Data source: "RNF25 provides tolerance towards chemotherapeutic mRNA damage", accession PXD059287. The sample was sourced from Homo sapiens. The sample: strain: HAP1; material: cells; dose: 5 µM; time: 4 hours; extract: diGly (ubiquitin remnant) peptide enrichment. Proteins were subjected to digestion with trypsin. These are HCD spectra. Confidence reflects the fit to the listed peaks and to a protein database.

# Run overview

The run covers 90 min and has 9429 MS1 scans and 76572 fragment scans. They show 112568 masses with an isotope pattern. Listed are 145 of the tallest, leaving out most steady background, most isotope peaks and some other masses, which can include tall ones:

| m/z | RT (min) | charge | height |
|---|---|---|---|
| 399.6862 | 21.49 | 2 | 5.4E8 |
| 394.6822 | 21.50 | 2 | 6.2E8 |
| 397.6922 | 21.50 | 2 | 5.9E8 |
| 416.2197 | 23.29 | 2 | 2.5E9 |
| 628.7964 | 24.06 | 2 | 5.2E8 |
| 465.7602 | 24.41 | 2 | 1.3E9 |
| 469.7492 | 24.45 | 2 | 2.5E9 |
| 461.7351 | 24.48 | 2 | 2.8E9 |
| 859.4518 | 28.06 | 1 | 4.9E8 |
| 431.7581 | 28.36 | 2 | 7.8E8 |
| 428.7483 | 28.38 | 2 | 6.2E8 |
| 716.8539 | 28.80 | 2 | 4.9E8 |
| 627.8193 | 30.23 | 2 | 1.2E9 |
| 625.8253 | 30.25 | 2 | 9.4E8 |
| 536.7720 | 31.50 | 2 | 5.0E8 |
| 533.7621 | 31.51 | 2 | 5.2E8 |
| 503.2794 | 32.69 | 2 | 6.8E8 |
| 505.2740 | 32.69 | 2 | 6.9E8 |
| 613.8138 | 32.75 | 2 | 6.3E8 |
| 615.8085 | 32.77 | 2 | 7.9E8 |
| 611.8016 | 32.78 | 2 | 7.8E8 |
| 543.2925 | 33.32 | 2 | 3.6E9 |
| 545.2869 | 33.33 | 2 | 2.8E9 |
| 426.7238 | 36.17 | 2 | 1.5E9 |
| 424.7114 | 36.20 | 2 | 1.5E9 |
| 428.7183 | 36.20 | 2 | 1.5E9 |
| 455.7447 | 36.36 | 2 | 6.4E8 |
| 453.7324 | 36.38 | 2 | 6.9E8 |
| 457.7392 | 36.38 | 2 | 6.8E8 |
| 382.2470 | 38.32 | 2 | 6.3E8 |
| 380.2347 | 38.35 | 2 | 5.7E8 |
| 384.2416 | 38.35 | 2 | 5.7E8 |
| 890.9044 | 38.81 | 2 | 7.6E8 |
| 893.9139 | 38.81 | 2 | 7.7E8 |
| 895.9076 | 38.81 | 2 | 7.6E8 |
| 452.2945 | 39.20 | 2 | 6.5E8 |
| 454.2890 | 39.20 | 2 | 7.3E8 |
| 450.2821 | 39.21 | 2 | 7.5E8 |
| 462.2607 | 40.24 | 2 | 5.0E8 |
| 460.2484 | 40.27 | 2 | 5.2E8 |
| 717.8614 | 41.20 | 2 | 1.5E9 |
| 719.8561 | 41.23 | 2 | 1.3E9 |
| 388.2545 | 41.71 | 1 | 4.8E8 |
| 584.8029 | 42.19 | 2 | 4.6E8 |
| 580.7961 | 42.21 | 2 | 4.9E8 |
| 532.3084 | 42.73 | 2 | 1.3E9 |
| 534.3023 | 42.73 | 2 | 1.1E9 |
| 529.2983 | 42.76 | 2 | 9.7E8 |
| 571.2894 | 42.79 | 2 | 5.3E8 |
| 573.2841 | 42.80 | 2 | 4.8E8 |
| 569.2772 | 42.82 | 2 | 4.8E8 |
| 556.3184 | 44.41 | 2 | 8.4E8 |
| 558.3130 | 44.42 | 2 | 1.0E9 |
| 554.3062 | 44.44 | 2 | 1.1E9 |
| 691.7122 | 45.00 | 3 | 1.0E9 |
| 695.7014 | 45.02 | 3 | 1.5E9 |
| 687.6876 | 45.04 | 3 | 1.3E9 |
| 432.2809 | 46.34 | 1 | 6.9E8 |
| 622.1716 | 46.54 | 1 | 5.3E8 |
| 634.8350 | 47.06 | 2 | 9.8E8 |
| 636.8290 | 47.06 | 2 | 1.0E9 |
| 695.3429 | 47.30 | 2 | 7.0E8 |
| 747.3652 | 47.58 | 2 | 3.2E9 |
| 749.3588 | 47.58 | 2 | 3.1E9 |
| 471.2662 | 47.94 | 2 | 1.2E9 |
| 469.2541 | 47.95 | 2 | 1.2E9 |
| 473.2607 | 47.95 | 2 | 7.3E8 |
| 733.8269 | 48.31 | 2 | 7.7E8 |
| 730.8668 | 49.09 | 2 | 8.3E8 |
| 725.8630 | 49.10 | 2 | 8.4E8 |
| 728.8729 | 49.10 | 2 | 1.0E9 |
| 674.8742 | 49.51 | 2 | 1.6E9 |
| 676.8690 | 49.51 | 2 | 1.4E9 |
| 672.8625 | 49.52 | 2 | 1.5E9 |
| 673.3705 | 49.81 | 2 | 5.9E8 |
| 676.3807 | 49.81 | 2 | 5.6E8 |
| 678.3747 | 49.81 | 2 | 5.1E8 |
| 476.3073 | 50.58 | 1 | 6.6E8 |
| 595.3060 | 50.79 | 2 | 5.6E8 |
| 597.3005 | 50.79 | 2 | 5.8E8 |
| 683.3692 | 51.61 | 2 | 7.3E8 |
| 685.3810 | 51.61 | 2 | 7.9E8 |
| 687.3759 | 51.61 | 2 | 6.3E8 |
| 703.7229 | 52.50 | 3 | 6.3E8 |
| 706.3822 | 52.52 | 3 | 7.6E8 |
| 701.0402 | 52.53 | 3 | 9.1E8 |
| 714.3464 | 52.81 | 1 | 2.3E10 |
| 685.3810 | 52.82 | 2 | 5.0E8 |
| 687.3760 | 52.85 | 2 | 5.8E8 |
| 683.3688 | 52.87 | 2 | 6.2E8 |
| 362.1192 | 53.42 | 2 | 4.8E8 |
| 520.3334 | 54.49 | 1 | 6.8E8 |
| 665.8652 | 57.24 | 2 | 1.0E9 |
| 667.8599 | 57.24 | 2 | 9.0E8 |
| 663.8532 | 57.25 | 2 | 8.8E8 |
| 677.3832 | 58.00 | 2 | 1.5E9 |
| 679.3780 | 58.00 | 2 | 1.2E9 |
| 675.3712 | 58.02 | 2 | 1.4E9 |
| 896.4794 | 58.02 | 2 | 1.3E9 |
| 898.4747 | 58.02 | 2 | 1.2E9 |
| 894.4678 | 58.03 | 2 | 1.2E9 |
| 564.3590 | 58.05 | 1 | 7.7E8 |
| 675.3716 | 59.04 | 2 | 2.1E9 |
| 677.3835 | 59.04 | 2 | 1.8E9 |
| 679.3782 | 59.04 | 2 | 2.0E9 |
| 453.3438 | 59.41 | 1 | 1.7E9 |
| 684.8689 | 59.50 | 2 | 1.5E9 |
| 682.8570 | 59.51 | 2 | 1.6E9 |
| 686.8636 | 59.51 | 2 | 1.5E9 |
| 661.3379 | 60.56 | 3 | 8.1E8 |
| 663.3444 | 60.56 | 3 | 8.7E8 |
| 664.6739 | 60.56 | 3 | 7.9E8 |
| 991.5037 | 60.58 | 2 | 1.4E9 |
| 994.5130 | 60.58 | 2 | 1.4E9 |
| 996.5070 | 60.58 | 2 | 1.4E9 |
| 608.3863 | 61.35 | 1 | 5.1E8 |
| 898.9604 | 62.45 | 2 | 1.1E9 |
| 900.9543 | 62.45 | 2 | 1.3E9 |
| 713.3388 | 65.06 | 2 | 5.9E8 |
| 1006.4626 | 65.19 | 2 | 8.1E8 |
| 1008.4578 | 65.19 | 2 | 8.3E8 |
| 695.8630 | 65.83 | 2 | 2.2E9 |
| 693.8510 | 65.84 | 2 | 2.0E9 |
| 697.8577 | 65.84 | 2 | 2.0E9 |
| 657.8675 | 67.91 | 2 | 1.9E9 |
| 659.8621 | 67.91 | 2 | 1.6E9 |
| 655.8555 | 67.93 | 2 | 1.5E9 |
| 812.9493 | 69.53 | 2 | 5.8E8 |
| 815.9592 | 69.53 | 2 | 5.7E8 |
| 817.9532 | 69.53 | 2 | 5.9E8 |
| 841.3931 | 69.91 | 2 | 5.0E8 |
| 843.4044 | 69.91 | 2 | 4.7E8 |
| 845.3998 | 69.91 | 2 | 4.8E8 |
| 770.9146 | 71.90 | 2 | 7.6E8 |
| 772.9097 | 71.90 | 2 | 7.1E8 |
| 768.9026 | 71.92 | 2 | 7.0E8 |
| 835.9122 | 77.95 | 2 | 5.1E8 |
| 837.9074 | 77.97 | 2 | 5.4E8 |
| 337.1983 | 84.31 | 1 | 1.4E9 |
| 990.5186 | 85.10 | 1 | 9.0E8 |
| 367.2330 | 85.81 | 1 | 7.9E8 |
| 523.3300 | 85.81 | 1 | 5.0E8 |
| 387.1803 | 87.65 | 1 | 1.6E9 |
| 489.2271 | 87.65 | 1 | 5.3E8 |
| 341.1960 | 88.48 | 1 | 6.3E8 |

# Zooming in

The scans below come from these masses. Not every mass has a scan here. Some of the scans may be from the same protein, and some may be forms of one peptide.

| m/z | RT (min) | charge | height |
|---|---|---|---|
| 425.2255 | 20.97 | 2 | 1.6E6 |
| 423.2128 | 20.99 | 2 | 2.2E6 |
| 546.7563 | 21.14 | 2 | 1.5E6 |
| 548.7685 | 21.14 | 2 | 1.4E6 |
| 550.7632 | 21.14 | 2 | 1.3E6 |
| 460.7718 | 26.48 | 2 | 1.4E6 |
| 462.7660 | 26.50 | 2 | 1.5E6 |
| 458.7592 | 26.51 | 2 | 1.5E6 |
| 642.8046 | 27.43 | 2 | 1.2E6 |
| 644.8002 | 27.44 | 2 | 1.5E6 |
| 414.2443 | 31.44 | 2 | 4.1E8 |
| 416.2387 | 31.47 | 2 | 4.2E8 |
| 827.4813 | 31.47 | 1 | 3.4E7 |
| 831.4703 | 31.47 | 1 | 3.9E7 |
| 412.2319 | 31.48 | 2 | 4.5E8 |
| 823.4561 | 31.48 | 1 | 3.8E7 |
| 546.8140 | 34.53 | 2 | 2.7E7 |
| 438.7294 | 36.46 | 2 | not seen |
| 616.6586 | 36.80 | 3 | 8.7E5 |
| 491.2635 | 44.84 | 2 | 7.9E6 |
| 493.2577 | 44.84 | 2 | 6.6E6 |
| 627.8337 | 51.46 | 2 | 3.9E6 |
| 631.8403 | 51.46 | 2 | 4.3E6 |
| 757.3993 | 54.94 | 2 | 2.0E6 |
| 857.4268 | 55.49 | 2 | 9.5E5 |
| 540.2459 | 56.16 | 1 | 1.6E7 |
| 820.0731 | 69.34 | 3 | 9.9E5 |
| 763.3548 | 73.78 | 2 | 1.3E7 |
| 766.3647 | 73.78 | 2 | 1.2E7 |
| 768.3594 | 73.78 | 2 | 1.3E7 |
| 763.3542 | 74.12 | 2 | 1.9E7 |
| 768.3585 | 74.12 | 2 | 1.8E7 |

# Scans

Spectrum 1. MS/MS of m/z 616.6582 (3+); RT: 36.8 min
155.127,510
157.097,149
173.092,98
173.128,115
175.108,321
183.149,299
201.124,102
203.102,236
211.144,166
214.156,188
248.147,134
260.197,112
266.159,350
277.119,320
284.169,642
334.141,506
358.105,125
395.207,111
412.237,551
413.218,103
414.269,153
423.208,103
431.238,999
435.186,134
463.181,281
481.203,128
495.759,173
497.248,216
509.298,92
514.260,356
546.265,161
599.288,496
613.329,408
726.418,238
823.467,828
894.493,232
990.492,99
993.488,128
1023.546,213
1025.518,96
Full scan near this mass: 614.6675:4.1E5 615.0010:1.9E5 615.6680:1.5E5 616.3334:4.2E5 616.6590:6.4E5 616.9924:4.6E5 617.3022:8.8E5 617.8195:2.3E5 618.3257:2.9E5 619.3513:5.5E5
Assignment: unidentified

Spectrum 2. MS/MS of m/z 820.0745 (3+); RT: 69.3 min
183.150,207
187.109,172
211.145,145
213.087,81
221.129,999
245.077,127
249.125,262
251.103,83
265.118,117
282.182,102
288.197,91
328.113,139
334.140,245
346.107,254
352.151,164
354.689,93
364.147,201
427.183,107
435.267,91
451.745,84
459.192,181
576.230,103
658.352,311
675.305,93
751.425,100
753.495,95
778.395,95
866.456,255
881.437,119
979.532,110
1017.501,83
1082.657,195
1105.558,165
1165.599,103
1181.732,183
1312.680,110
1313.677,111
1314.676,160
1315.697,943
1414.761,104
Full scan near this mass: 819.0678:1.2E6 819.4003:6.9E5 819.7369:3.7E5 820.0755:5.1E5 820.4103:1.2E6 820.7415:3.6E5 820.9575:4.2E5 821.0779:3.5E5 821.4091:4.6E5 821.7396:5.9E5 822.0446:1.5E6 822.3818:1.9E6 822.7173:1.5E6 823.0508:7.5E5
Assignment: TFDETVSTYVPLAQQVEDFHK[+4.0251]
Confidence: 0.90
Not ruled out: -
From: Targeting protein for Xklp2 (TPX2, Q9ULW0)
Ions assigned:
183.150,internal-PL-CO
187.109,internal-VS
211.145,internal-PL
221.129,a2
245.077,internal-DE
249.125,b2
265.118,internal-TY
282.182,internal-PLA
288.197,y2
334.140,internal-STY-H2O
352.151,internal-STY
364.147,b3
435.267,y3
576.230,b5-H2O
658.352,y11²⁺
675.305,b6-H2O
778.395,y6
1017.501,y8-NH3
1105.558,y9
1315.697,y11
1414.761,y12

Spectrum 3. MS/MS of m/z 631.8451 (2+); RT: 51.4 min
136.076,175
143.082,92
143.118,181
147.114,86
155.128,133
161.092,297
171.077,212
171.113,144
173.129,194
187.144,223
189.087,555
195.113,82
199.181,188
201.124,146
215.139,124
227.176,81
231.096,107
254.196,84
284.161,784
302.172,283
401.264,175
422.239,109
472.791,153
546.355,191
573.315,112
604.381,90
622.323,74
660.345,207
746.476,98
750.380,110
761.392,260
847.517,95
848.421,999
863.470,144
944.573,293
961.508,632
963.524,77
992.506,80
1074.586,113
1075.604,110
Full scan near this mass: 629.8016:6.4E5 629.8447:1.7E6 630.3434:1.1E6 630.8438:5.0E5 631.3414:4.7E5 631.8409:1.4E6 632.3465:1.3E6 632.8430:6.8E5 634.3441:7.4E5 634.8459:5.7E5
Assignment: TSILSTSGDFVK[+8.0142]
Confidence: 0.90
Not ruled out: -
From: BRCA1-associated RING domain protein 1 (BARD1, Q99728)
Ions assigned:
155.128,y1
161.092,a2
171.077,b2-H2O
173.129,internal-SI-CO
189.087,b2
199.181,internal-IL-CO
201.124,internal-SI
227.176,internal-IL
254.196,y2
284.161,b3-H2O
302.172,b3
401.264,y3
573.315,y5
660.345,y6
761.392,y7
848.421,y8
961.508,y9
1074.586,y10

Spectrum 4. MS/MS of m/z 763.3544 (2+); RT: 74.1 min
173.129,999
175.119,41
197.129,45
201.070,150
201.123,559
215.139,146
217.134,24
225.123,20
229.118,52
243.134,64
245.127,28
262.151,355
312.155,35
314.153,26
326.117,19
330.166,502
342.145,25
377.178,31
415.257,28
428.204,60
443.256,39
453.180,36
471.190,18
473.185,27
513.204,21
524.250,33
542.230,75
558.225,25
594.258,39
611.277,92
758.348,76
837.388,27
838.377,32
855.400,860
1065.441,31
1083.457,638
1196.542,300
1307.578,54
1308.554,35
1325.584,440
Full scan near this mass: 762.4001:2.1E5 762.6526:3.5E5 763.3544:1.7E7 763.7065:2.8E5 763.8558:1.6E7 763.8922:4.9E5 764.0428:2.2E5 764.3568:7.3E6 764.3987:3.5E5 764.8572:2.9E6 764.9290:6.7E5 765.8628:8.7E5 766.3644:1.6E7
Assignment: TVEIC[+125.0477]PFSFDSR
Confidence: 0.90
Not ruled out: -
From: Targeting protein for Xklp2 (TPX2, Q9ULW0)
Ions assigned:
173.129,a2
175.119,y1
201.123,b2
215.139,internal-EI-CO
225.123,internal-EI-H2O
229.118,internal-VE
243.134,internal-EI
245.127,y2-NH3
262.151,y2
312.155,b3-H2O
326.117,internal-C[+125.0477]P
330.166,b3
377.178,y3
428.204,y7²⁺
453.180,internal-EIC[+125.0477]-H2O
471.190,internal-EIC[+125.0477]
473.185,internal-C[+125.0477]PF
524.250,y4
542.230,y8²⁺
594.258,y5-NH3
611.277,y5
758.348,y6
837.388,y7-H2O
838.377,y7-NH3
855.400,y7
1065.441,y8-H2O
1083.457,y8
1196.542,y9
1307.578,y10-H2O
1308.554,y10-NH3
1325.584,y10

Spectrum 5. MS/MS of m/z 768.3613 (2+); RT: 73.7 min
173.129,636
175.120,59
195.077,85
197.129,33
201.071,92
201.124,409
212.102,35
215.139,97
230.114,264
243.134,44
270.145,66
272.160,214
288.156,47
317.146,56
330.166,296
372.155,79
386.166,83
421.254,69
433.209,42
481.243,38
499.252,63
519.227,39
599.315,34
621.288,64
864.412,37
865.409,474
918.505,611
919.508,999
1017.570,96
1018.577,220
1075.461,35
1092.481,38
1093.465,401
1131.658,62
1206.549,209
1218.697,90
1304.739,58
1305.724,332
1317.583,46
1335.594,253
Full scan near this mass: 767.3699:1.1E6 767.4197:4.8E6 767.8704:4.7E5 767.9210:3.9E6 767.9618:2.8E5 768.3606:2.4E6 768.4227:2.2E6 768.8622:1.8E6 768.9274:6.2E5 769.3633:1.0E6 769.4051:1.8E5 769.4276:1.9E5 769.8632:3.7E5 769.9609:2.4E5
Compared with scan 4, the neutral mass is about 10.01 Da heavier. Recurring here: that scan's b2 and b3. Moved by the same mass, divided by the ion's charge: scan 4's y2 to 272.160, y5 to 621.288, y7 to 865.409, y7²⁺ to 433.209, y8 to 1093.465.
Assignment: TVEIC[+125.0477]PFSFDSR[+10.0083]
Confidence: 0.90
Not ruled out: -
From: Targeting protein for Xklp2 (TPX2, Q9ULW0)
Ions assigned:
173.129,a2
201.124,b2
215.139,internal-EI-CO
243.134,internal-EI
272.160,y2
330.166,b3
433.209,y7²⁺
621.288,y5
865.409,y7
1075.461,y8-H2O
1093.465,y8
1206.549,y9
1317.583,y10-H2O
1335.594,y10

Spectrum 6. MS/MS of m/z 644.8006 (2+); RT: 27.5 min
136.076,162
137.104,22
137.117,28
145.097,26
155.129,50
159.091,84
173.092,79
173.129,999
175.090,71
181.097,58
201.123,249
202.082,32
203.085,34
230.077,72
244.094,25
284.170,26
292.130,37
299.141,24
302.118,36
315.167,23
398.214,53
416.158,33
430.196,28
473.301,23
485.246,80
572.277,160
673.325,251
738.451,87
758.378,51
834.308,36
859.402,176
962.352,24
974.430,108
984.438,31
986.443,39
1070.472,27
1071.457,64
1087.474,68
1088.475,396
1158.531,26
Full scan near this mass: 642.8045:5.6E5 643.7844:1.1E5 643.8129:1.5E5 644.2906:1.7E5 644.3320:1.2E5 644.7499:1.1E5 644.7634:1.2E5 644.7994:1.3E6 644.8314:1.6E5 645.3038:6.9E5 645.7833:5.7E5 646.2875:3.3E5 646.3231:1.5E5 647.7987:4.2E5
Assignment: TVNDWTSSNEK[+8.0142]
Confidence: 0.99
Not ruled out: -
From: Pericentrin (PCNT, O95613)
Ions assigned:
137.117,y1-H2O
155.129,y1
159.091,immonium W
173.129,a2
201.123,b2
202.082,internal-SN
230.077,internal-ND
244.094,internal-NE
284.170,y2
315.167,b3
398.214,y3
416.158,internal-NDW
430.196,b4
485.246,y4
572.277,y5
673.325,y6
859.402,y7
974.430,y8
1070.472,y9-H2O
1071.457,y9-NH3
1088.475,y9

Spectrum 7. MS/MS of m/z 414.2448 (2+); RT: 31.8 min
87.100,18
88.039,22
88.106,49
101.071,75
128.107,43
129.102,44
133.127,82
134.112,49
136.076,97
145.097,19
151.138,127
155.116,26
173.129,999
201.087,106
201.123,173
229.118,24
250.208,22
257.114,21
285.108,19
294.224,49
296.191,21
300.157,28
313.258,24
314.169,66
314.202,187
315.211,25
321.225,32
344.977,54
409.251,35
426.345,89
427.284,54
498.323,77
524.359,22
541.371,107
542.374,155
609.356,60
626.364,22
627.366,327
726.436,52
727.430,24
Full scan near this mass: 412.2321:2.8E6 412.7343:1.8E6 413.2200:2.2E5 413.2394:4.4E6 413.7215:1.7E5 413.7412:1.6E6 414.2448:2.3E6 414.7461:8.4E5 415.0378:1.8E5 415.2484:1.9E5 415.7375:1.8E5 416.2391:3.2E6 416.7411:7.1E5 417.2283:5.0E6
Assignment: TVEALYK[+4.0251]
Confidence: 0.99
Not ruled out: -
From: Solute carrier family 25 member 3 (SLC25A3, Q00325)
Ions assigned:
133.127,y1-H2O
134.112,y1-NH3
136.076,immonium Y
151.138,y1
173.129,a2
201.087,internal-EA
201.123,b2
229.118,internal-VE
296.191,y2-H2O
300.157,internal-VEA
314.169,internal-EAL
314.202,y2
427.284,y3
498.323,y4
609.356,y5-H2O
627.366,y5
726.436,y6

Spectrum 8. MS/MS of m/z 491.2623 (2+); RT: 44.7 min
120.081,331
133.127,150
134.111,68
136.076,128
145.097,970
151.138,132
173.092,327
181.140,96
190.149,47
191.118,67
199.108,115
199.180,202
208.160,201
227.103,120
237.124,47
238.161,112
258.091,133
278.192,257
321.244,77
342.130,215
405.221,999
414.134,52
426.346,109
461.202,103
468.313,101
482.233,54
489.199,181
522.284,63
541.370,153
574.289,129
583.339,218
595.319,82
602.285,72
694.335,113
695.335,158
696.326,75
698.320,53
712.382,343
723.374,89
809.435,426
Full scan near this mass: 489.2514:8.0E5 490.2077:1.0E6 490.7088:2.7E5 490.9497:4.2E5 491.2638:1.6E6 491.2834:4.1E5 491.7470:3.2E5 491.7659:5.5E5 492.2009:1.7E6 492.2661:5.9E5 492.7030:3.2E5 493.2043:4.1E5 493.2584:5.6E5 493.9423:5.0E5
Assignment: TAPEDFLGK[+4.0251]
Confidence: 0.99
Not ruled out: -
From: THO complex subunit 1 (THOC1, Q96FV9)
Ions assigned:
120.081,immonium F
133.127,y1-H2O
134.111,y1-NH3
145.097,a2
151.138,y1
173.092,b2
190.149,y2-H2O
199.108,internal-PE-CO
208.160,y2
227.103,internal-PE
321.244,y3
342.130,internal-PED
405.221,y7²⁺
468.313,y4
489.199,internal-PEDF
583.339,y5
602.285,internal-PEDFL
712.382,y6
809.435,y7

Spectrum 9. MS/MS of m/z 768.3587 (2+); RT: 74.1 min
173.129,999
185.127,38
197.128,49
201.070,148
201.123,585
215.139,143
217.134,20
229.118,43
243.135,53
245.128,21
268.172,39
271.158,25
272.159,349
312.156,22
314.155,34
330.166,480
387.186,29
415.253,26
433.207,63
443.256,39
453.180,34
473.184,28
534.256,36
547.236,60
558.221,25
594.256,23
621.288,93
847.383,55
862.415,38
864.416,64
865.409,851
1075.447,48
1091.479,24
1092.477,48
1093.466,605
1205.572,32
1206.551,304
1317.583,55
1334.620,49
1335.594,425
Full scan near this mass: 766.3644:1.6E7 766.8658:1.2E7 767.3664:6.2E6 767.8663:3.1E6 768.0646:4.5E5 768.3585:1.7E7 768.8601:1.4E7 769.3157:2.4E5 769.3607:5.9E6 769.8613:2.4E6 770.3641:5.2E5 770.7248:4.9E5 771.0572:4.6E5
Same precursor as scan 5 and at about the same time. The peaks in common include scan 5's b3, y2, y5, y7, y7²⁺, y8, y9 and y10.
Assignment: TVEIC[+125.0477]PFSFDSR[+10.0083]
Confidence: 0.90
Not ruled out: -
From: Targeting protein for Xklp2 (TPX2, Q9ULW0)
Ions assigned:
173.129,a2
185.127,y1
201.123,b2
215.139,internal-EI-CO
217.134,internal-PF-CO
229.118,internal-VE
243.135,internal-EI
245.128,internal-PF
272.159,y2
312.156,b3-H2O
330.166,b3
387.186,y3
433.207,y7²⁺
473.184,internal-C[+125.0477]PF
534.256,y4
547.236,y8²⁺
594.256,internal-PFSFD
621.288,y5
865.409,y7
1075.447,y8-H2O
1093.466,y8
1206.551,y9
1317.583,y10-H2O
1335.594,y10

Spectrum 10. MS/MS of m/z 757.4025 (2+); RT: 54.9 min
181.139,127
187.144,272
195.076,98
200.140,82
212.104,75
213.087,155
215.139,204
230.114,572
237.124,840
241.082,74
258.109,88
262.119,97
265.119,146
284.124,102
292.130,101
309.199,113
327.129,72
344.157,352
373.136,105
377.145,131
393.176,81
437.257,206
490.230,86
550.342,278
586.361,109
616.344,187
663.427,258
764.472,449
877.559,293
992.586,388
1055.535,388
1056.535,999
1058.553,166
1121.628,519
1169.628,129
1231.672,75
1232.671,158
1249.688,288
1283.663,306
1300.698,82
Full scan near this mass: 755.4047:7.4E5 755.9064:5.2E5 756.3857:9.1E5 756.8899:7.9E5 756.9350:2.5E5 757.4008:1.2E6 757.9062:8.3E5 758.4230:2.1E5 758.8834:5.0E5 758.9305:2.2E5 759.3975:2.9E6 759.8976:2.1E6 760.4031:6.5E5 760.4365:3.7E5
Assignment: TYQEDLTLLQQR[+6.0201]
Confidence: 0.99
Not ruled out: -
From: Pericentrin (PCNT, O95613)
Ions assigned:
181.139,y1
187.144,internal-LT-CO
215.139,internal-LT
230.114,internal-QE-CO
237.124,a2
258.109,internal-QE
265.119,b2
292.130,internal-YQ
309.199,y2
373.136,internal-QED
393.176,b3
437.257,y3
550.342,y4
616.344,y10-H2O²⁺
663.427,y5
764.472,y6
877.559,y7
992.586,y8
1121.628,y9
1231.672,y10-H2O
1232.671,y10-NH3
1249.688,y10

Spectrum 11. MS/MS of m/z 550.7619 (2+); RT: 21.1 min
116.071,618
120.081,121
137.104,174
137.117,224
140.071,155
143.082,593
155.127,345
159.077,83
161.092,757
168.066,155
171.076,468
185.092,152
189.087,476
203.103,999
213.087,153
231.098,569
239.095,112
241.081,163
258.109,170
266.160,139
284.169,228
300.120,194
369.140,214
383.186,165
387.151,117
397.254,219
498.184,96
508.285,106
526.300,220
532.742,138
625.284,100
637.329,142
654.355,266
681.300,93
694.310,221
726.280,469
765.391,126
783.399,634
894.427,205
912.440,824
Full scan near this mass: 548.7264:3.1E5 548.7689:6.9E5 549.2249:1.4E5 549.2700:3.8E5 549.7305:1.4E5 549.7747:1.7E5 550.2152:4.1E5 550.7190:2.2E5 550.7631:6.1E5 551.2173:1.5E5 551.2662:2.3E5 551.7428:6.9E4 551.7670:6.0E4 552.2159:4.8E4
Assignment: STEEQELEK[+8.0142]
Confidence: 0.99
Not ruled out: -
From: Targeting protein for Xklp2 (TPX2, Q9ULW0)
Ions assigned:
137.117,y1-H2O
155.127,y1
161.092,a2
171.076,b2-H2O
189.087,b2
203.103,internal-TE-CO
213.087,internal-TE-H2O
231.098,internal-TE
258.109,internal-EQ
266.160,y2-H2O
284.169,y2
300.120,b3-H2O
369.140,internal-EEQ-H2O
387.151,internal-EEQ
397.254,y3
508.285,y4-H2O
526.300,y4
637.329,y5-NH3
654.355,y5
765.391,y6-H2O
783.399,y6
894.427,y7-H2O
912.440,y7

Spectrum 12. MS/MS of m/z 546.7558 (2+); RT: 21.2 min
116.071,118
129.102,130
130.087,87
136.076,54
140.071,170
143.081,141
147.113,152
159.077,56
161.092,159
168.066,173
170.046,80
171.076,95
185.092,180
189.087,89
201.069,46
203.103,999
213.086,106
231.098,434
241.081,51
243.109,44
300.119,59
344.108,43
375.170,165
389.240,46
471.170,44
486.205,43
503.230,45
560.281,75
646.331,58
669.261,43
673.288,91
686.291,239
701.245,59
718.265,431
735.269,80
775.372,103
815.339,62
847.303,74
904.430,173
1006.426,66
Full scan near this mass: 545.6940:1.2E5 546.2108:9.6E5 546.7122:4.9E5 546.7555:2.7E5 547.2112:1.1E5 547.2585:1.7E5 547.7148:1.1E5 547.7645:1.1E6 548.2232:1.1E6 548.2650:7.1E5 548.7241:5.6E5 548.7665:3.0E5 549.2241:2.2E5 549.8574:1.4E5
Relative to scan 11, this peptide measures about 8.01 Da lighter. The peaks in common include scan 11's b2. Moved by the same mass: scan 11's y1 to 147.113, y3 to 389.240, y5 to 646.331, y6 to 775.372, y7 to 904.430.
Assignment: STEEQELEK
Confidence: 0.99
Not ruled out: -
From: Targeting protein for Xklp2 (TPX2, Q9ULW0)
Ions assigned:
129.102,y1-H2O
130.087,y1-NH3
147.113,y1
161.092,a2
171.076,b2-H2O
189.087,b2
300.119,b3-H2O
389.240,y3
646.331,y5
775.372,y6
904.430,y7

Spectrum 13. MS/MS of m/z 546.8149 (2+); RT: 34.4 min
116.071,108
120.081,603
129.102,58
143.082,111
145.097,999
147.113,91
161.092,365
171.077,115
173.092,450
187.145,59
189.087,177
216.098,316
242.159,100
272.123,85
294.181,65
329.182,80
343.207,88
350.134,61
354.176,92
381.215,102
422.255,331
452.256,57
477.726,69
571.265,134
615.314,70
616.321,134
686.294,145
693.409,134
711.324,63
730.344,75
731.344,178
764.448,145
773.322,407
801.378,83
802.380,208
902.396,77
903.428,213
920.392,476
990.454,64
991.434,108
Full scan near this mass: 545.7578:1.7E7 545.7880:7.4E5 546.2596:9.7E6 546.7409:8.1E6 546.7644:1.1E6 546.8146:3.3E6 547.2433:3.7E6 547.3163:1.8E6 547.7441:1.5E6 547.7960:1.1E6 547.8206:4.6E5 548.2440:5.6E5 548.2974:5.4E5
Assignment: TNLATGIPSSK[+4.0251]
Confidence: 0.70
Not ruled out: -
From: Transmembrane protein 230 (TMEM230, Q96A57), if the peptide is right
Ions assigned:
216.098,b2
329.182,b3
422.255,y4
693.409,y7
764.448,y8

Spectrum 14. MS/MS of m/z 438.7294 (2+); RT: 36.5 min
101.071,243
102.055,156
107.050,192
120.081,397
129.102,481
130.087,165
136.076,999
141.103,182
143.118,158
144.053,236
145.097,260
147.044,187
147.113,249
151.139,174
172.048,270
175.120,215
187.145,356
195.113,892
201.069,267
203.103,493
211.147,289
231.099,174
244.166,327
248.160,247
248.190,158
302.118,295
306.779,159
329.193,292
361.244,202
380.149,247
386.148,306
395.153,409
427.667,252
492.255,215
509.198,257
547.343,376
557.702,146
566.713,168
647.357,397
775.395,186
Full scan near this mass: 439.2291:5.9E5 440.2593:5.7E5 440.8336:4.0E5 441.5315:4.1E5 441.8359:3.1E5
Assignment: TC[+125.0477]SVLTK
Confidence: 0.90
Not ruled out: -
From: Zinc finger protein 195 (ZNF195, O14628)
Ions assigned:
129.102,y1-H2O
130.087,y1-NH3
147.113,y1
248.160,y2
302.118,a2
361.244,y3
547.343,y5
775.395,y6

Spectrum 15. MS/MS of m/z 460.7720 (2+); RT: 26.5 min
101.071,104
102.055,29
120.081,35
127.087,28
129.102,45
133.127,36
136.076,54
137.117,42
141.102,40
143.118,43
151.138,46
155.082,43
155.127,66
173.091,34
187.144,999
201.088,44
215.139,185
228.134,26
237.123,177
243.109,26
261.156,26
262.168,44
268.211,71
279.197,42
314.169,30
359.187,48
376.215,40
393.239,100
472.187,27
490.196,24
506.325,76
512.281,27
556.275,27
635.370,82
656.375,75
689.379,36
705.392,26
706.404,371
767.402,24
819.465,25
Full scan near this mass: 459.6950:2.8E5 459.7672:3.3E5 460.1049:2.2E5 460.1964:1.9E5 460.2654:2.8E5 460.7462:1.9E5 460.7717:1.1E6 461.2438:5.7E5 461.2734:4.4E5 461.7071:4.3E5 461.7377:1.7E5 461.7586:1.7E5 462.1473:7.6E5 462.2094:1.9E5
Assignment: TLAEINQK[+4.0251]
Confidence: 0.99
Not ruled out: -
From: BRCA1-associated RING domain protein 1 (BARD1, Q99728)
Ions assigned:
101.071,immonium Q
102.055,immonium E
133.127,y1-H2O
151.138,y1
173.091,internal-AE-CO
187.144,a2
201.088,internal-AE
215.139,b2
228.134,internal-IN
243.109,internal-NQ
262.168,y2-NH3
279.197,y2
314.169,internal-LAE
376.215,y3-NH3
393.239,y3
506.325,y4
635.370,y5
689.379,y6-NH3
706.404,y6

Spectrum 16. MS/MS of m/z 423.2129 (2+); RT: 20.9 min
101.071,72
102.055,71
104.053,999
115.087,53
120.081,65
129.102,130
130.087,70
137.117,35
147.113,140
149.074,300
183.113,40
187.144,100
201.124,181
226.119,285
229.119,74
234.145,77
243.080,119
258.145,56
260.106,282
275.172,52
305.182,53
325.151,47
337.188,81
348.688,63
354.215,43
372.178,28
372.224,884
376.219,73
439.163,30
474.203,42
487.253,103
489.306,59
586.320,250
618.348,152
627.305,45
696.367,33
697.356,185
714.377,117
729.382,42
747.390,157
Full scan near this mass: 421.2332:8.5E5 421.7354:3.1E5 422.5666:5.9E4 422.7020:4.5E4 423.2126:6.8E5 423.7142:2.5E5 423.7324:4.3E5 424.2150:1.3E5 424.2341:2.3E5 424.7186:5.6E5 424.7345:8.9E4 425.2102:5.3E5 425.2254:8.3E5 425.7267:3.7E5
Assignment: MQVDPQK
Confidence: 0.99
Not ruled out: -
From: Solute carrier family 25 member 3 (SLC25A3, Q00325)
Ions assigned:
101.071,immonium Q
104.053,immonium M
129.102,y1-H2O
130.087,y1-NH3
147.113,y1
226.119,internal-PQ
243.080,b2-NH3
258.145,y2-NH3
260.106,b2
275.172,y2
348.688,y6-H2O²⁺
354.215,y3-H2O
372.224,y3
474.203,b4
487.253,y4
586.320,y5
696.367,y6-H2O
697.356,y6-NH3
714.377,y6

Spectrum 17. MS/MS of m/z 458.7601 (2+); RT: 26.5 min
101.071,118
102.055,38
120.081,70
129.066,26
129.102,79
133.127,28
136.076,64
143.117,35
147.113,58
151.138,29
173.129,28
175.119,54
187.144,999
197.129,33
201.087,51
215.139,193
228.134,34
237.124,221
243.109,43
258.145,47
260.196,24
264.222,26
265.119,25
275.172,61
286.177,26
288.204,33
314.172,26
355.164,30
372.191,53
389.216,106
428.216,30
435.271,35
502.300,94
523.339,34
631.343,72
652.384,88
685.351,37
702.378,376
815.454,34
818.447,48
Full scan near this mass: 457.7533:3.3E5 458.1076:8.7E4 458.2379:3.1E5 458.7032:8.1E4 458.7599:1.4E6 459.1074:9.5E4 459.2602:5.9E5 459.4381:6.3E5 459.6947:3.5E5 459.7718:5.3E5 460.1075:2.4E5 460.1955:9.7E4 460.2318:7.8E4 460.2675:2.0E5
Relative to scan 15, the neutral mass is about 4.02 Da lighter. Shared peaks include scan 15's b2. Shifted by that mass: scan 15's y1 to 147.113, y2 to 275.172, y3 to 389.216, y4 to 502.300, y5 to 631.343.
Assignment: TLAEINQK
Confidence: 0.99
Not ruled out: -
From: BRCA1-associated RING domain protein 1 (BARD1, Q99728)
Ions assigned:
101.071,immonium Q
102.055,immonium E
129.102,y1-H2O
147.113,y1
187.144,a2
197.129,b2-H2O
201.087,internal-AE
215.139,b2
228.134,internal-IN
243.109,internal-NQ
258.145,y2-NH3
275.172,y2
286.177,b3
314.172,internal-LAE
372.191,y3-NH3
389.216,y3
428.216,internal-AEIN
502.300,y4
631.343,y5
685.351,y6-NH3
702.378,y6

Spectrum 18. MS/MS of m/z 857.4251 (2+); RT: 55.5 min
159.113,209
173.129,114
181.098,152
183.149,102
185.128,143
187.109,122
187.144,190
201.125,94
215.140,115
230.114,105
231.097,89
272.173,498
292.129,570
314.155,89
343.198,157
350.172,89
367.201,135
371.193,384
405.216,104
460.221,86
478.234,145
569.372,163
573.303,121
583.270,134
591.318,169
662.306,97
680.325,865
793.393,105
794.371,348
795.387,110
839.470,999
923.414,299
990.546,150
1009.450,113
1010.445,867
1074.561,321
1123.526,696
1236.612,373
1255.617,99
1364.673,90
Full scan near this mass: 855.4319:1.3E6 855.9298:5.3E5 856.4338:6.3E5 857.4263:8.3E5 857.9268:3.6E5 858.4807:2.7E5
Assignment: SVYQLLSENPPDGER[+10.0083]
Confidence: 0.99
Not ruled out: -
From: THO complex subunit 1 (THOC1, Q96FV9)
Ions assigned:
159.113,a2
173.129,internal-LS-CO
185.128,y1
187.109,b2
201.125,internal-LS
292.129,internal-YQ
350.172,b3
371.193,y3
405.216,internal-YQL
460.221,b4-H2O
478.234,b4
573.303,b5-H2O
583.270,y5
591.318,b5
680.325,y6
794.371,y7
923.414,y8
1010.445,y9
1123.526,y10
1236.612,y11
1364.673,y12

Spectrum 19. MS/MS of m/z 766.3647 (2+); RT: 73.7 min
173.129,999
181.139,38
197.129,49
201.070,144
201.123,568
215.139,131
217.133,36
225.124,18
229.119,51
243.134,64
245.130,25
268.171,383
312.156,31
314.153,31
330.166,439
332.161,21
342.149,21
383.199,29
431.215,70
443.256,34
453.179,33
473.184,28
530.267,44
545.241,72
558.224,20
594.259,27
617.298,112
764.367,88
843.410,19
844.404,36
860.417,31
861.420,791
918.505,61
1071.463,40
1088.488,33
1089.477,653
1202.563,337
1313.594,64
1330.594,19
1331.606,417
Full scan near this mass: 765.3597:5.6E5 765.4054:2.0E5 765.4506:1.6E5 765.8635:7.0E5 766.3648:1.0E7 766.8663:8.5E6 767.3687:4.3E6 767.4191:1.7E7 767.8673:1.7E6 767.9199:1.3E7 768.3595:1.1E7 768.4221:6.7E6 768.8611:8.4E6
Against scan 4, this peptide measures about 6.02 Da heavier. The peaks in common include scan 4's b2 and b3. Moved by the same mass: that scan's y1 to 181.139, y2 to 268.171, y3 to 383.199, y4 to 530.267, y5 to 617.298.
Assignment: TVEIC[+125.0477]PFSFDSR[+6.0201]
Confidence: 0.90
Not ruled out: -
From: Targeting protein for Xklp2 (TPX2, Q9ULW0)
Ions assigned:
173.129,a2
181.139,y1
201.123,b2
215.139,internal-EI-CO
217.133,internal-PF-CO
225.124,internal-EI-H2O
229.119,internal-VE
243.134,internal-EI
245.130,internal-PF
268.171,y2
312.156,b3-H2O
314.153,internal-IC[+125.0477]-CO
330.166,b3
332.161,internal-PFS
342.149,internal-IC[+125.0477]
383.199,y3
431.215,y7²⁺
473.184,internal-C[+125.0477]PF
530.267,y4
545.241,y8²⁺
594.259,internal-PFSFD
617.298,y5
764.367,y6
843.410,y7-H2O
861.420,y7
1071.463,y8-H2O
1089.477,y8
1202.563,y9
1313.594,y10-H2O
1331.606,y10

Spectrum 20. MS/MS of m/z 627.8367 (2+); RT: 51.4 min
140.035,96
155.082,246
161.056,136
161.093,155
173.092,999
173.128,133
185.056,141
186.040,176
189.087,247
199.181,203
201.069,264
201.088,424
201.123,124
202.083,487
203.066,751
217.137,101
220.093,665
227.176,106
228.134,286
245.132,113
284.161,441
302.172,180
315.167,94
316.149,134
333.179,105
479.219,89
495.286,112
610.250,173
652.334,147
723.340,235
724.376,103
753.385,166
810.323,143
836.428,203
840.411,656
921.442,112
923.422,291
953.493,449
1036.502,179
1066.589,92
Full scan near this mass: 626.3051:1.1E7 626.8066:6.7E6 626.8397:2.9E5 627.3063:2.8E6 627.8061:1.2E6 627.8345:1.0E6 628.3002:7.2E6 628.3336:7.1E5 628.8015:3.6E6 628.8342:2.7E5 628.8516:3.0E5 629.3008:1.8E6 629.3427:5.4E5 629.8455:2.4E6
Relative to scan 3, this peptide measures about 8.02 Da lighter. Recurring here: scan 3's b2 and b3. Moved by the same mass: that scan's y6 to 652.334, y7 to 753.385, y8 to 840.411, y9 to 953.493, y10 to 1066.589.
Assignment: TSILSTSGDFVK
Confidence: 0.90
Not ruled out: -
From: BRCA1-associated RING domain protein 1 (BARD1, Q99728)
Ions assigned:
161.093,a2
189.087,b2
284.161,b3-H2O
302.172,b3
652.334,y6
753.385,y7
840.411,y8
953.493,y9
1066.589,y10

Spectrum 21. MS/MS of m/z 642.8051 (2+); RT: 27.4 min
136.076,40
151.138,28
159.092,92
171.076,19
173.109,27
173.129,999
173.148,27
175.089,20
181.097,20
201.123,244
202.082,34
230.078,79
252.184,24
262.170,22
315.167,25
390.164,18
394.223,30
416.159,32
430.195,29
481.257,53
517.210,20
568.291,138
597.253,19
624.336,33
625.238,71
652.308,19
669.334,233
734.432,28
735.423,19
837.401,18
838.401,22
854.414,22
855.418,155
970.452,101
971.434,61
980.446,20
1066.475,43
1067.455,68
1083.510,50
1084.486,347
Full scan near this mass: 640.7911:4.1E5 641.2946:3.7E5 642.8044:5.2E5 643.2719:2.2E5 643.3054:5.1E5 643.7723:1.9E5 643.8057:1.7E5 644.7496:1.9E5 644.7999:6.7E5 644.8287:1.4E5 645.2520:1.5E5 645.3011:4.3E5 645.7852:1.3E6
Against scan 6, this peptide measures about 3.99 Da lighter. Recurring here: scan 6's b2, b3 and b4. Moved by the same mass: that scan's y1 to 151.138, y3 to 394.223, y4 to 481.257, y5 to 568.291, y6 to 669.334.
Assignment: TVNDWTSSNEK[+4.0251]
Confidence: 0.99
Not ruled out: -
From: Pericentrin (PCNT, O95613)
Ions assigned:
151.138,y1
159.092,immonium W
173.129,a2
201.123,b2
202.082,internal-SN
230.078,internal-ND
262.170,y2-H2O
315.167,b3
390.164,internal-TSSN
394.223,y3
416.159,internal-NDW
430.195,b4
481.257,y4
568.291,y5
652.308,y6-NH3
669.334,y6
837.401,y7-H2O
838.401,y7-NH3
855.418,y7
970.452,y8
1066.475,y9-H2O
1067.455,y9-NH3
1084.486,y9

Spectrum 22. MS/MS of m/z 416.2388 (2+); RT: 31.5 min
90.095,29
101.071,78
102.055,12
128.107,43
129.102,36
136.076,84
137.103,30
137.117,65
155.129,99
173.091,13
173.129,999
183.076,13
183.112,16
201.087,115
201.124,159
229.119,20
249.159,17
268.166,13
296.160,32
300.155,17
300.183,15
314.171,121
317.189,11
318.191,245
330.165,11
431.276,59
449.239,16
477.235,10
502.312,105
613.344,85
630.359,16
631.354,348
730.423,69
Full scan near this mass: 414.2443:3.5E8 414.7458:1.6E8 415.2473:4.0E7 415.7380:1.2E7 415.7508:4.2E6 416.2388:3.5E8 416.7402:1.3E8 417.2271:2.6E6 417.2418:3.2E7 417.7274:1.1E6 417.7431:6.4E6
Compared with scan 7, this peptide measures about 3.99 Da heavier. Recurring here: that scan's b2. Shifted by that mass: that scan's y1 to 155.129, y2 to 318.191, y3 to 431.276, y4 to 502.312, y5 to 631.354.
Assignment: TVEALYK[+8.0142]
Confidence: 0.99
Not ruled out: -
From: Solute carrier family 25 member 3 (SLC25A3, Q00325)
Ions assigned:
102.055,immonium E
136.076,immonium Y
137.117,y1-H2O
155.129,y1
173.091,internal-EA-CO
173.129,a2
183.076,internal-EA-H2O
183.112,b2-H2O
201.087,internal-EA
201.124,b2
229.119,internal-VE
296.160,internal-EAL-H2O
300.155,internal-VEA
314.171,internal-EAL
318.191,y2
330.165,b3
431.276,y3
477.235,internal-EALY
502.312,y4
613.344,y5-H2O
631.354,y5
730.423,y6

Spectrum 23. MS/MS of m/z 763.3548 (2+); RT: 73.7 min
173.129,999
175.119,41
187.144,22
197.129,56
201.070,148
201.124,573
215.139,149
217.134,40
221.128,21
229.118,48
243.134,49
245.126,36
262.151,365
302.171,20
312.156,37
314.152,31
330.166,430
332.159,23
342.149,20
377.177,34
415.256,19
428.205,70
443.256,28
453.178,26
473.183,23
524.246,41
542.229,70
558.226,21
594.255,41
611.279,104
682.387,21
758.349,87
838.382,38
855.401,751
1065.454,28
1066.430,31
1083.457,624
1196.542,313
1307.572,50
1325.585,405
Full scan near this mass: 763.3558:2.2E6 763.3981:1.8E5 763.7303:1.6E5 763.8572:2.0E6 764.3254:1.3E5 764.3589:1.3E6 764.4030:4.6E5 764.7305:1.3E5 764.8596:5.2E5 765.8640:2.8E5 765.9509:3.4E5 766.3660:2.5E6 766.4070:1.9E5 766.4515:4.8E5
Same precursor as scan 4 and at about the same time. The peaks in common include scan 4's y5, y6, y7, y7²⁺, y8, y8²⁺, y9 and y10.
Assignment: TVEIC[+125.0477]PFSFDSR
Confidence: 0.90
Not ruled out: -
From: Targeting protein for Xklp2 (TPX2, Q9ULW0)
Ions assigned:
173.129,a2
175.119,y1
201.124,b2
215.139,internal-EI-CO
229.118,internal-VE
243.134,internal-EI
245.126,y2-NH3
262.151,y2
302.171,a3
312.156,b3-H2O
314.152,internal-IC[+125.0477]-CO
330.166,b3
332.159,internal-PFS
342.149,internal-IC[+125.0477]
377.177,y3
428.205,y7²⁺
473.183,internal-C[+125.0477]PF
524.246,y4
542.229,y8²⁺
594.255,y5-NH3
611.279,y5
758.349,y6
855.401,y7
1065.454,y8-H2O
1066.430,y8-NH3
1083.457,y8
1196.542,y9
1307.572,y10-H2O
1325.585,y10

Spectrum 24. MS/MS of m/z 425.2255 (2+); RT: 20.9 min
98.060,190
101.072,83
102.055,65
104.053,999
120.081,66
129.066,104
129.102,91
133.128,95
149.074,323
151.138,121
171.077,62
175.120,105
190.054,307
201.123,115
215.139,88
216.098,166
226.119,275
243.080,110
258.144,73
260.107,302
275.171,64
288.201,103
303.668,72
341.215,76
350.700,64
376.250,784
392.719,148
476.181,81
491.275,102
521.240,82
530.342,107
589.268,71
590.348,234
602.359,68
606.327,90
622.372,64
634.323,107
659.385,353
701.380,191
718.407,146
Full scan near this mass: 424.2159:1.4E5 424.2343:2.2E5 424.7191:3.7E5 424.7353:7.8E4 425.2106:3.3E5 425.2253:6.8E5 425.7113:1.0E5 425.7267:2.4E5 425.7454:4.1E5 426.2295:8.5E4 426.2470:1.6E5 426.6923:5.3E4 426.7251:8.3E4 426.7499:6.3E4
Compared with scan 16, the neutral mass is about 4.03 Da heavier. The peaks in common include scan 16's b2. Moved by the same mass: that scan's y1 to 151.138, y3 to 376.250, y4 to 491.275, y5 to 590.348, y6 to 718.407.
Assignment: MQVDPQK[+4.0251]
Confidence: 0.99
Not ruled out: -
From: Solute carrier family 25 member 3 (SLC25A3, Q00325)
Ions assigned:
101.072,immonium Q
104.053,immonium M
133.128,y1-H2O
151.138,y1
226.119,internal-PQ
243.080,b2-NH3
260.107,b2
350.700,y6-H2O²⁺
376.250,y3
491.275,y4
590.348,y5
701.380,y6-NH3
718.407,y6

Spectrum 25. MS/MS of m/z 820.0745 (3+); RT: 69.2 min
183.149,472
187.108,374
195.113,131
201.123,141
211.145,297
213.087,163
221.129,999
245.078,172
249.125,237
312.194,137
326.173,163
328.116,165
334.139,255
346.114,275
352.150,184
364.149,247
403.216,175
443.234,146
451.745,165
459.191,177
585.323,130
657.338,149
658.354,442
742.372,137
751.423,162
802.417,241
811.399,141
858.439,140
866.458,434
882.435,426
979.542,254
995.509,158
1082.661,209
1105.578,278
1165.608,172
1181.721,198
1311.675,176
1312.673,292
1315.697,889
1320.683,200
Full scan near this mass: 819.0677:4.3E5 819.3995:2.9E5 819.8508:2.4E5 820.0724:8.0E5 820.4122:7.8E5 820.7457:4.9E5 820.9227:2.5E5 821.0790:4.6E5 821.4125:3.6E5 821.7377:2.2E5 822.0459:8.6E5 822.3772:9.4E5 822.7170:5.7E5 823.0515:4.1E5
The same precursor as scan 2 and at about the same time. Recurring here: that scan's b2, b3, y9, y11 and y11²⁺.
Assignment: TFDETVSTYVPLAQQVEDFHK[+4.0251]
Confidence: 0.55
Not ruled out: -
From: Targeting protein for Xklp2 (TPX2, Q9ULW0), if the peptide is right
Ions assigned:
221.129,a2
249.125,b2
334.139,internal-STY-H2O
352.150,internal-STY
364.149,b3
658.354,y11²⁺
1105.578,y9
1315.697,y11

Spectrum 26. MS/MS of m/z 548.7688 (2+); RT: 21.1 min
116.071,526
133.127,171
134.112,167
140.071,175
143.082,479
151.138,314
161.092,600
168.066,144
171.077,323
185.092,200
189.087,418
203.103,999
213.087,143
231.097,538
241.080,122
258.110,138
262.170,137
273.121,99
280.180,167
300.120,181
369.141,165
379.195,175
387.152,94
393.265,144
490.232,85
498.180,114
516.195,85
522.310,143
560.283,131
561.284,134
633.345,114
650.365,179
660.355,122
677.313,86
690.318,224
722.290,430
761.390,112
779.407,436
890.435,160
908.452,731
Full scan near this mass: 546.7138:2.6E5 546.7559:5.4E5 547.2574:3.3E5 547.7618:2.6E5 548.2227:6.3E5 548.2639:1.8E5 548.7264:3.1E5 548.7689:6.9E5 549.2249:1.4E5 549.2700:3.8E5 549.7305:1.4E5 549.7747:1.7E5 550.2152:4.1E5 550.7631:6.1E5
Against scan 12, this peptide measures about 4.03 Da heavier. Shared peaks include scan 12's b2. Moved by the same mass: scan 12's y1 to 151.138, y3 to 393.265, y5 to 650.365, y6 to 779.407, y7 to 908.452.
Assignment: STEEQELEK[+4.0251]
Confidence: 0.99
Not ruled out: -
From: Targeting protein for Xklp2 (TPX2, Q9ULW0)
Ions assigned:
133.127,y1-H2O
134.112,y1-NH3
151.138,y1
161.092,a2
171.077,b2-H2O
189.087,b2
203.103,internal-TE-CO
213.087,internal-TE-H2O
231.097,internal-TE
258.110,internal-EQ
262.170,y2-H2O
280.180,y2
300.120,b3-H2O
369.141,internal-EEQ-H2O
387.152,internal-EEQ
393.265,y3
516.195,internal-EEQE
522.310,y4
633.345,y5-NH3
650.365,y5
779.407,y6
890.435,y7-H2O
908.452,y7

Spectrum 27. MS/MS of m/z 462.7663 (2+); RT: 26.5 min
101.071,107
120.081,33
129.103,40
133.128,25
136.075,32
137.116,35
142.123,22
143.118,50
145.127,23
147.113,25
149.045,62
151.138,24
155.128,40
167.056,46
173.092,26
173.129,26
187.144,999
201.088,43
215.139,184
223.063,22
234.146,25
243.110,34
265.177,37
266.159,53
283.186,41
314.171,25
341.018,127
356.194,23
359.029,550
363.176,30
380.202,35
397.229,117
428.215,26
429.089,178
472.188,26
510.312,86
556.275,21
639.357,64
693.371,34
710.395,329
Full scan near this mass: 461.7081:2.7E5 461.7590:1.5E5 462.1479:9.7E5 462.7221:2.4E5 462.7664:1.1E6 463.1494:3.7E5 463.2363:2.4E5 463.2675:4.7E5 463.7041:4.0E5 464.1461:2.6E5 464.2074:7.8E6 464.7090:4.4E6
Relative to scan 17, the neutral mass is about 8.01 Da heavier. Recurring here: that scan's b2. Moved by the same mass: that scan's y1 to 155.128, y2 to 283.186, y3 to 397.229, y4 to 510.312, y5 to 639.357.
Assignment: TLAEINQK[+8.0142]
Confidence: 0.99
Not ruled out: -
From: BRCA1-associated RING domain protein 1 (BARD1, Q99728)
Ions assigned:
101.071,immonium Q
137.116,y1-H2O
155.128,y1
173.092,internal-AE-CO
187.144,a2
201.088,internal-AE
215.139,b2
243.110,internal-NQ
265.177,y2-H2O
266.159,y2-NH3
283.186,y2
314.171,internal-LAE
356.194,internal-INQ
380.202,y3-NH3
397.229,y3
428.215,internal-AEIN
510.312,y4
639.357,y5
693.371,y6-NH3
710.395,y6

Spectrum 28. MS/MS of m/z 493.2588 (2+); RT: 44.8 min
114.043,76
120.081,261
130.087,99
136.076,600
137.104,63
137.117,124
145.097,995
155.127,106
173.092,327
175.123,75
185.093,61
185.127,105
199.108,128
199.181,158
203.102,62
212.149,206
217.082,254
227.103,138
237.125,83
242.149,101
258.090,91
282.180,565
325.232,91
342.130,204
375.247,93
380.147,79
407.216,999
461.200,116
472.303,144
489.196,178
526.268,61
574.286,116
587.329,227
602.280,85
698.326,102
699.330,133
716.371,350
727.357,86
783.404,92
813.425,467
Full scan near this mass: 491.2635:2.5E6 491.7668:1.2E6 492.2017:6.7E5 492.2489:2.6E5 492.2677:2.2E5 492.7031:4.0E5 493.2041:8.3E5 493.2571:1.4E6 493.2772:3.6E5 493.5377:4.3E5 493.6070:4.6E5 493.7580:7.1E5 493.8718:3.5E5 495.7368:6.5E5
Compared with scan 8, the neutral mass is about 3.99 Da heavier. The peaks in common include that scan's b2. Shifted by that mass: that scan's y1 to 155.127, y2 to 212.149, y3 to 325.232, y4 to 472.303, y5 to 587.329.
Assignment: TAPEDFLGK[+8.0142]
Confidence: 0.99
Not ruled out: -
From: THO complex subunit 1 (THOC1, Q96FV9)
Ions assigned:
120.081,immonium F
137.117,y1-H2O
145.097,a2
155.127,y1
173.092,b2
199.108,internal-PE-CO
212.149,y2
227.103,internal-PE
242.149,a3
325.232,y3
342.130,internal-PED
407.216,y7²⁺
472.303,y4
489.196,internal-PEDF
587.329,y5
602.280,internal-PEDFL
716.371,y6
813.425,y7

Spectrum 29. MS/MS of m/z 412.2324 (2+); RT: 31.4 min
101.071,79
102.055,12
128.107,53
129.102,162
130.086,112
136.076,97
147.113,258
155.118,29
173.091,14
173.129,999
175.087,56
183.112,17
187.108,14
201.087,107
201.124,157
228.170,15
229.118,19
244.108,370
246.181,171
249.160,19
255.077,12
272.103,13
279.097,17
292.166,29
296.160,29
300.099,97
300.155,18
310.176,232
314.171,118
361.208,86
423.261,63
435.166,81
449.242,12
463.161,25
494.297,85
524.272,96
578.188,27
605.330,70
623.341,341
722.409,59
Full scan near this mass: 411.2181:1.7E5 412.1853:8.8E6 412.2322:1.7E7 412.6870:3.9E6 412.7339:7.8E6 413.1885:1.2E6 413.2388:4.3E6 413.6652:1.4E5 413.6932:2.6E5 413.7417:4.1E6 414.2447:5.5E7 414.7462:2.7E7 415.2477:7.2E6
Relative to scan 7, this peptide measures about 4.02 Da lighter. The peaks in common include scan 7's b2. Shifted by that mass: scan 7's y1 to 147.113, y2 to 310.176, y3 to 423.261, y4 to 494.297, y5 to 623.341.
Assignment: TVEALYK
Confidence: 0.99
Not ruled out: -
From: Solute carrier family 25 member 3 (SLC25A3, Q00325)
Ions assigned:
102.055,immonium E
129.102,y1-H2O
130.086,y1-NH3
136.076,immonium Y
147.113,y1
173.091,internal-EA-CO
173.129,a2
183.112,b2-H2O
201.087,internal-EA
201.124,b2
229.118,internal-VE
292.166,y2-H2O
296.160,internal-EAL-H2O
300.155,internal-VEA
310.176,y2
314.171,internal-EAL
423.261,y3
494.297,y4
605.330,y5-H2O
623.341,y5
722.409,y6

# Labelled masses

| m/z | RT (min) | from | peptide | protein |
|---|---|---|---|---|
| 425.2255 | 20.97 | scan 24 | MQVDPQK[+4.0251] | SLC25A3 |
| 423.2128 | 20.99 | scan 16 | MQVDPQK | SLC25A3 |
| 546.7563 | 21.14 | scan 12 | STEEQELEK | TPX2 |
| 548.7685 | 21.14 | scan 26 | STEEQELEK[+4.0251] | TPX2 |
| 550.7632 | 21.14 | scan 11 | STEEQELEK[+8.0142] | TPX2 |
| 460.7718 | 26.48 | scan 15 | TLAEINQK[+4.0251] | BARD1 |
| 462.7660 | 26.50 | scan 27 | TLAEINQK[+8.0142] | BARD1 |
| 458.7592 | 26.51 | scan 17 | TLAEINQK | BARD1 |
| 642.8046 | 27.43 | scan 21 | TVNDWTSSNEK[+4.0251] | PCNT |
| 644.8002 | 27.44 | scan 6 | TVNDWTSSNEK[+8.0142] | PCNT |
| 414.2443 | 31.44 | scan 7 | TVEALYK[+4.0251] | SLC25A3 |
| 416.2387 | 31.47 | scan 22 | TVEALYK[+8.0142] | SLC25A3 |
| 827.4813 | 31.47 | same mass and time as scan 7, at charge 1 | TVEALYK[+4.0251] | SLC25A3 |
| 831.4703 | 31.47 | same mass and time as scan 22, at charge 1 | TVEALYK[+8.0142] | SLC25A3 |
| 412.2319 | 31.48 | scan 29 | TVEALYK | SLC25A3 |
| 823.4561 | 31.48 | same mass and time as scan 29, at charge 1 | TVEALYK | SLC25A3 |
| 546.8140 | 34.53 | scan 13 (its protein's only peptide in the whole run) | TNLATGIPSSK[+4.0251] (uncertain) | TMEM230, if the peptide is right (rests on one peptide) |
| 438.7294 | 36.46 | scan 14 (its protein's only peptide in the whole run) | TC[+125.0477]SVLTK | ZNF195 (rests on one peptide) |
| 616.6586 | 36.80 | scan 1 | unknown | - |
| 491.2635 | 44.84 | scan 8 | TAPEDFLGK[+4.0251] | THOC1 |
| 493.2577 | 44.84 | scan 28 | TAPEDFLGK[+8.0142] | THOC1 |
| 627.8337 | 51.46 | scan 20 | TSILSTSGDFVK | BARD1 |
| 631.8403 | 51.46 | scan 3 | TSILSTSGDFVK[+8.0142] | BARD1 |
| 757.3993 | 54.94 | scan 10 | TYQEDLTLLQQR[+6.0201] | PCNT |
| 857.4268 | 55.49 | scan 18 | SVYQLLSENPPDGER[+10.0083] | THOC1 |
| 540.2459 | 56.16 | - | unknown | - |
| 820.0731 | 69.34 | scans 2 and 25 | TFDETVSTYVPLAQQVEDFHK[+4.0251] | TPX2 |
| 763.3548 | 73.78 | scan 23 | TVEIC[+125.0477]PFSFDSR | TPX2 |
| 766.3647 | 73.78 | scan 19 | TVEIC[+125.0477]PFSFDSR[+6.0201] | TPX2 |
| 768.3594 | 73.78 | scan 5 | TVEIC[+125.0477]PFSFDSR[+10.0083] | TPX2 |
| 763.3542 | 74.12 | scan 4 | TVEIC[+125.0477]PFSFDSR | TPX2 |
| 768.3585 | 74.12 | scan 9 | TVEIC[+125.0477]PFSFDSR[+10.0083] | TPX2 |

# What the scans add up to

- Scans 2, 4, 5, 9, 11, 12, 19, 23 and 26: 3 peptides of Targeting protein for Xklp2 (TPX2, Q9ULW0). These scans cover residues 209-217, 316-336 and 532-543 of its 747 residues. Scan 25 may belong here too.
- Scans 3, 15, 17, 20 and 27: 2 peptides of BRCA1-associated RING domain protein 1 (BARD1, Q99728). These scans cover residues 210-217 and 338-349 of its 777 residues.
- Scans 6, 10 and 21: 2 peptides of Pericentrin (PCNT, O95613). These scans cover residues 533-544 and 3000-3010 of its 3336 residues.
- Scans 7, 16, 22, 24 and 29: 2 peptides of Solute carrier family 25 member 3 (SLC25A3, Q00325). These scans cover residues 93-99 and 241-247 of its 362 residues.
- Scans 8, 18 and 28: 2 peptides of THO complex subunit 1 (THOC1, Q96FV9). These scans cover residues 359-373 and 417-425 of its 657 residues.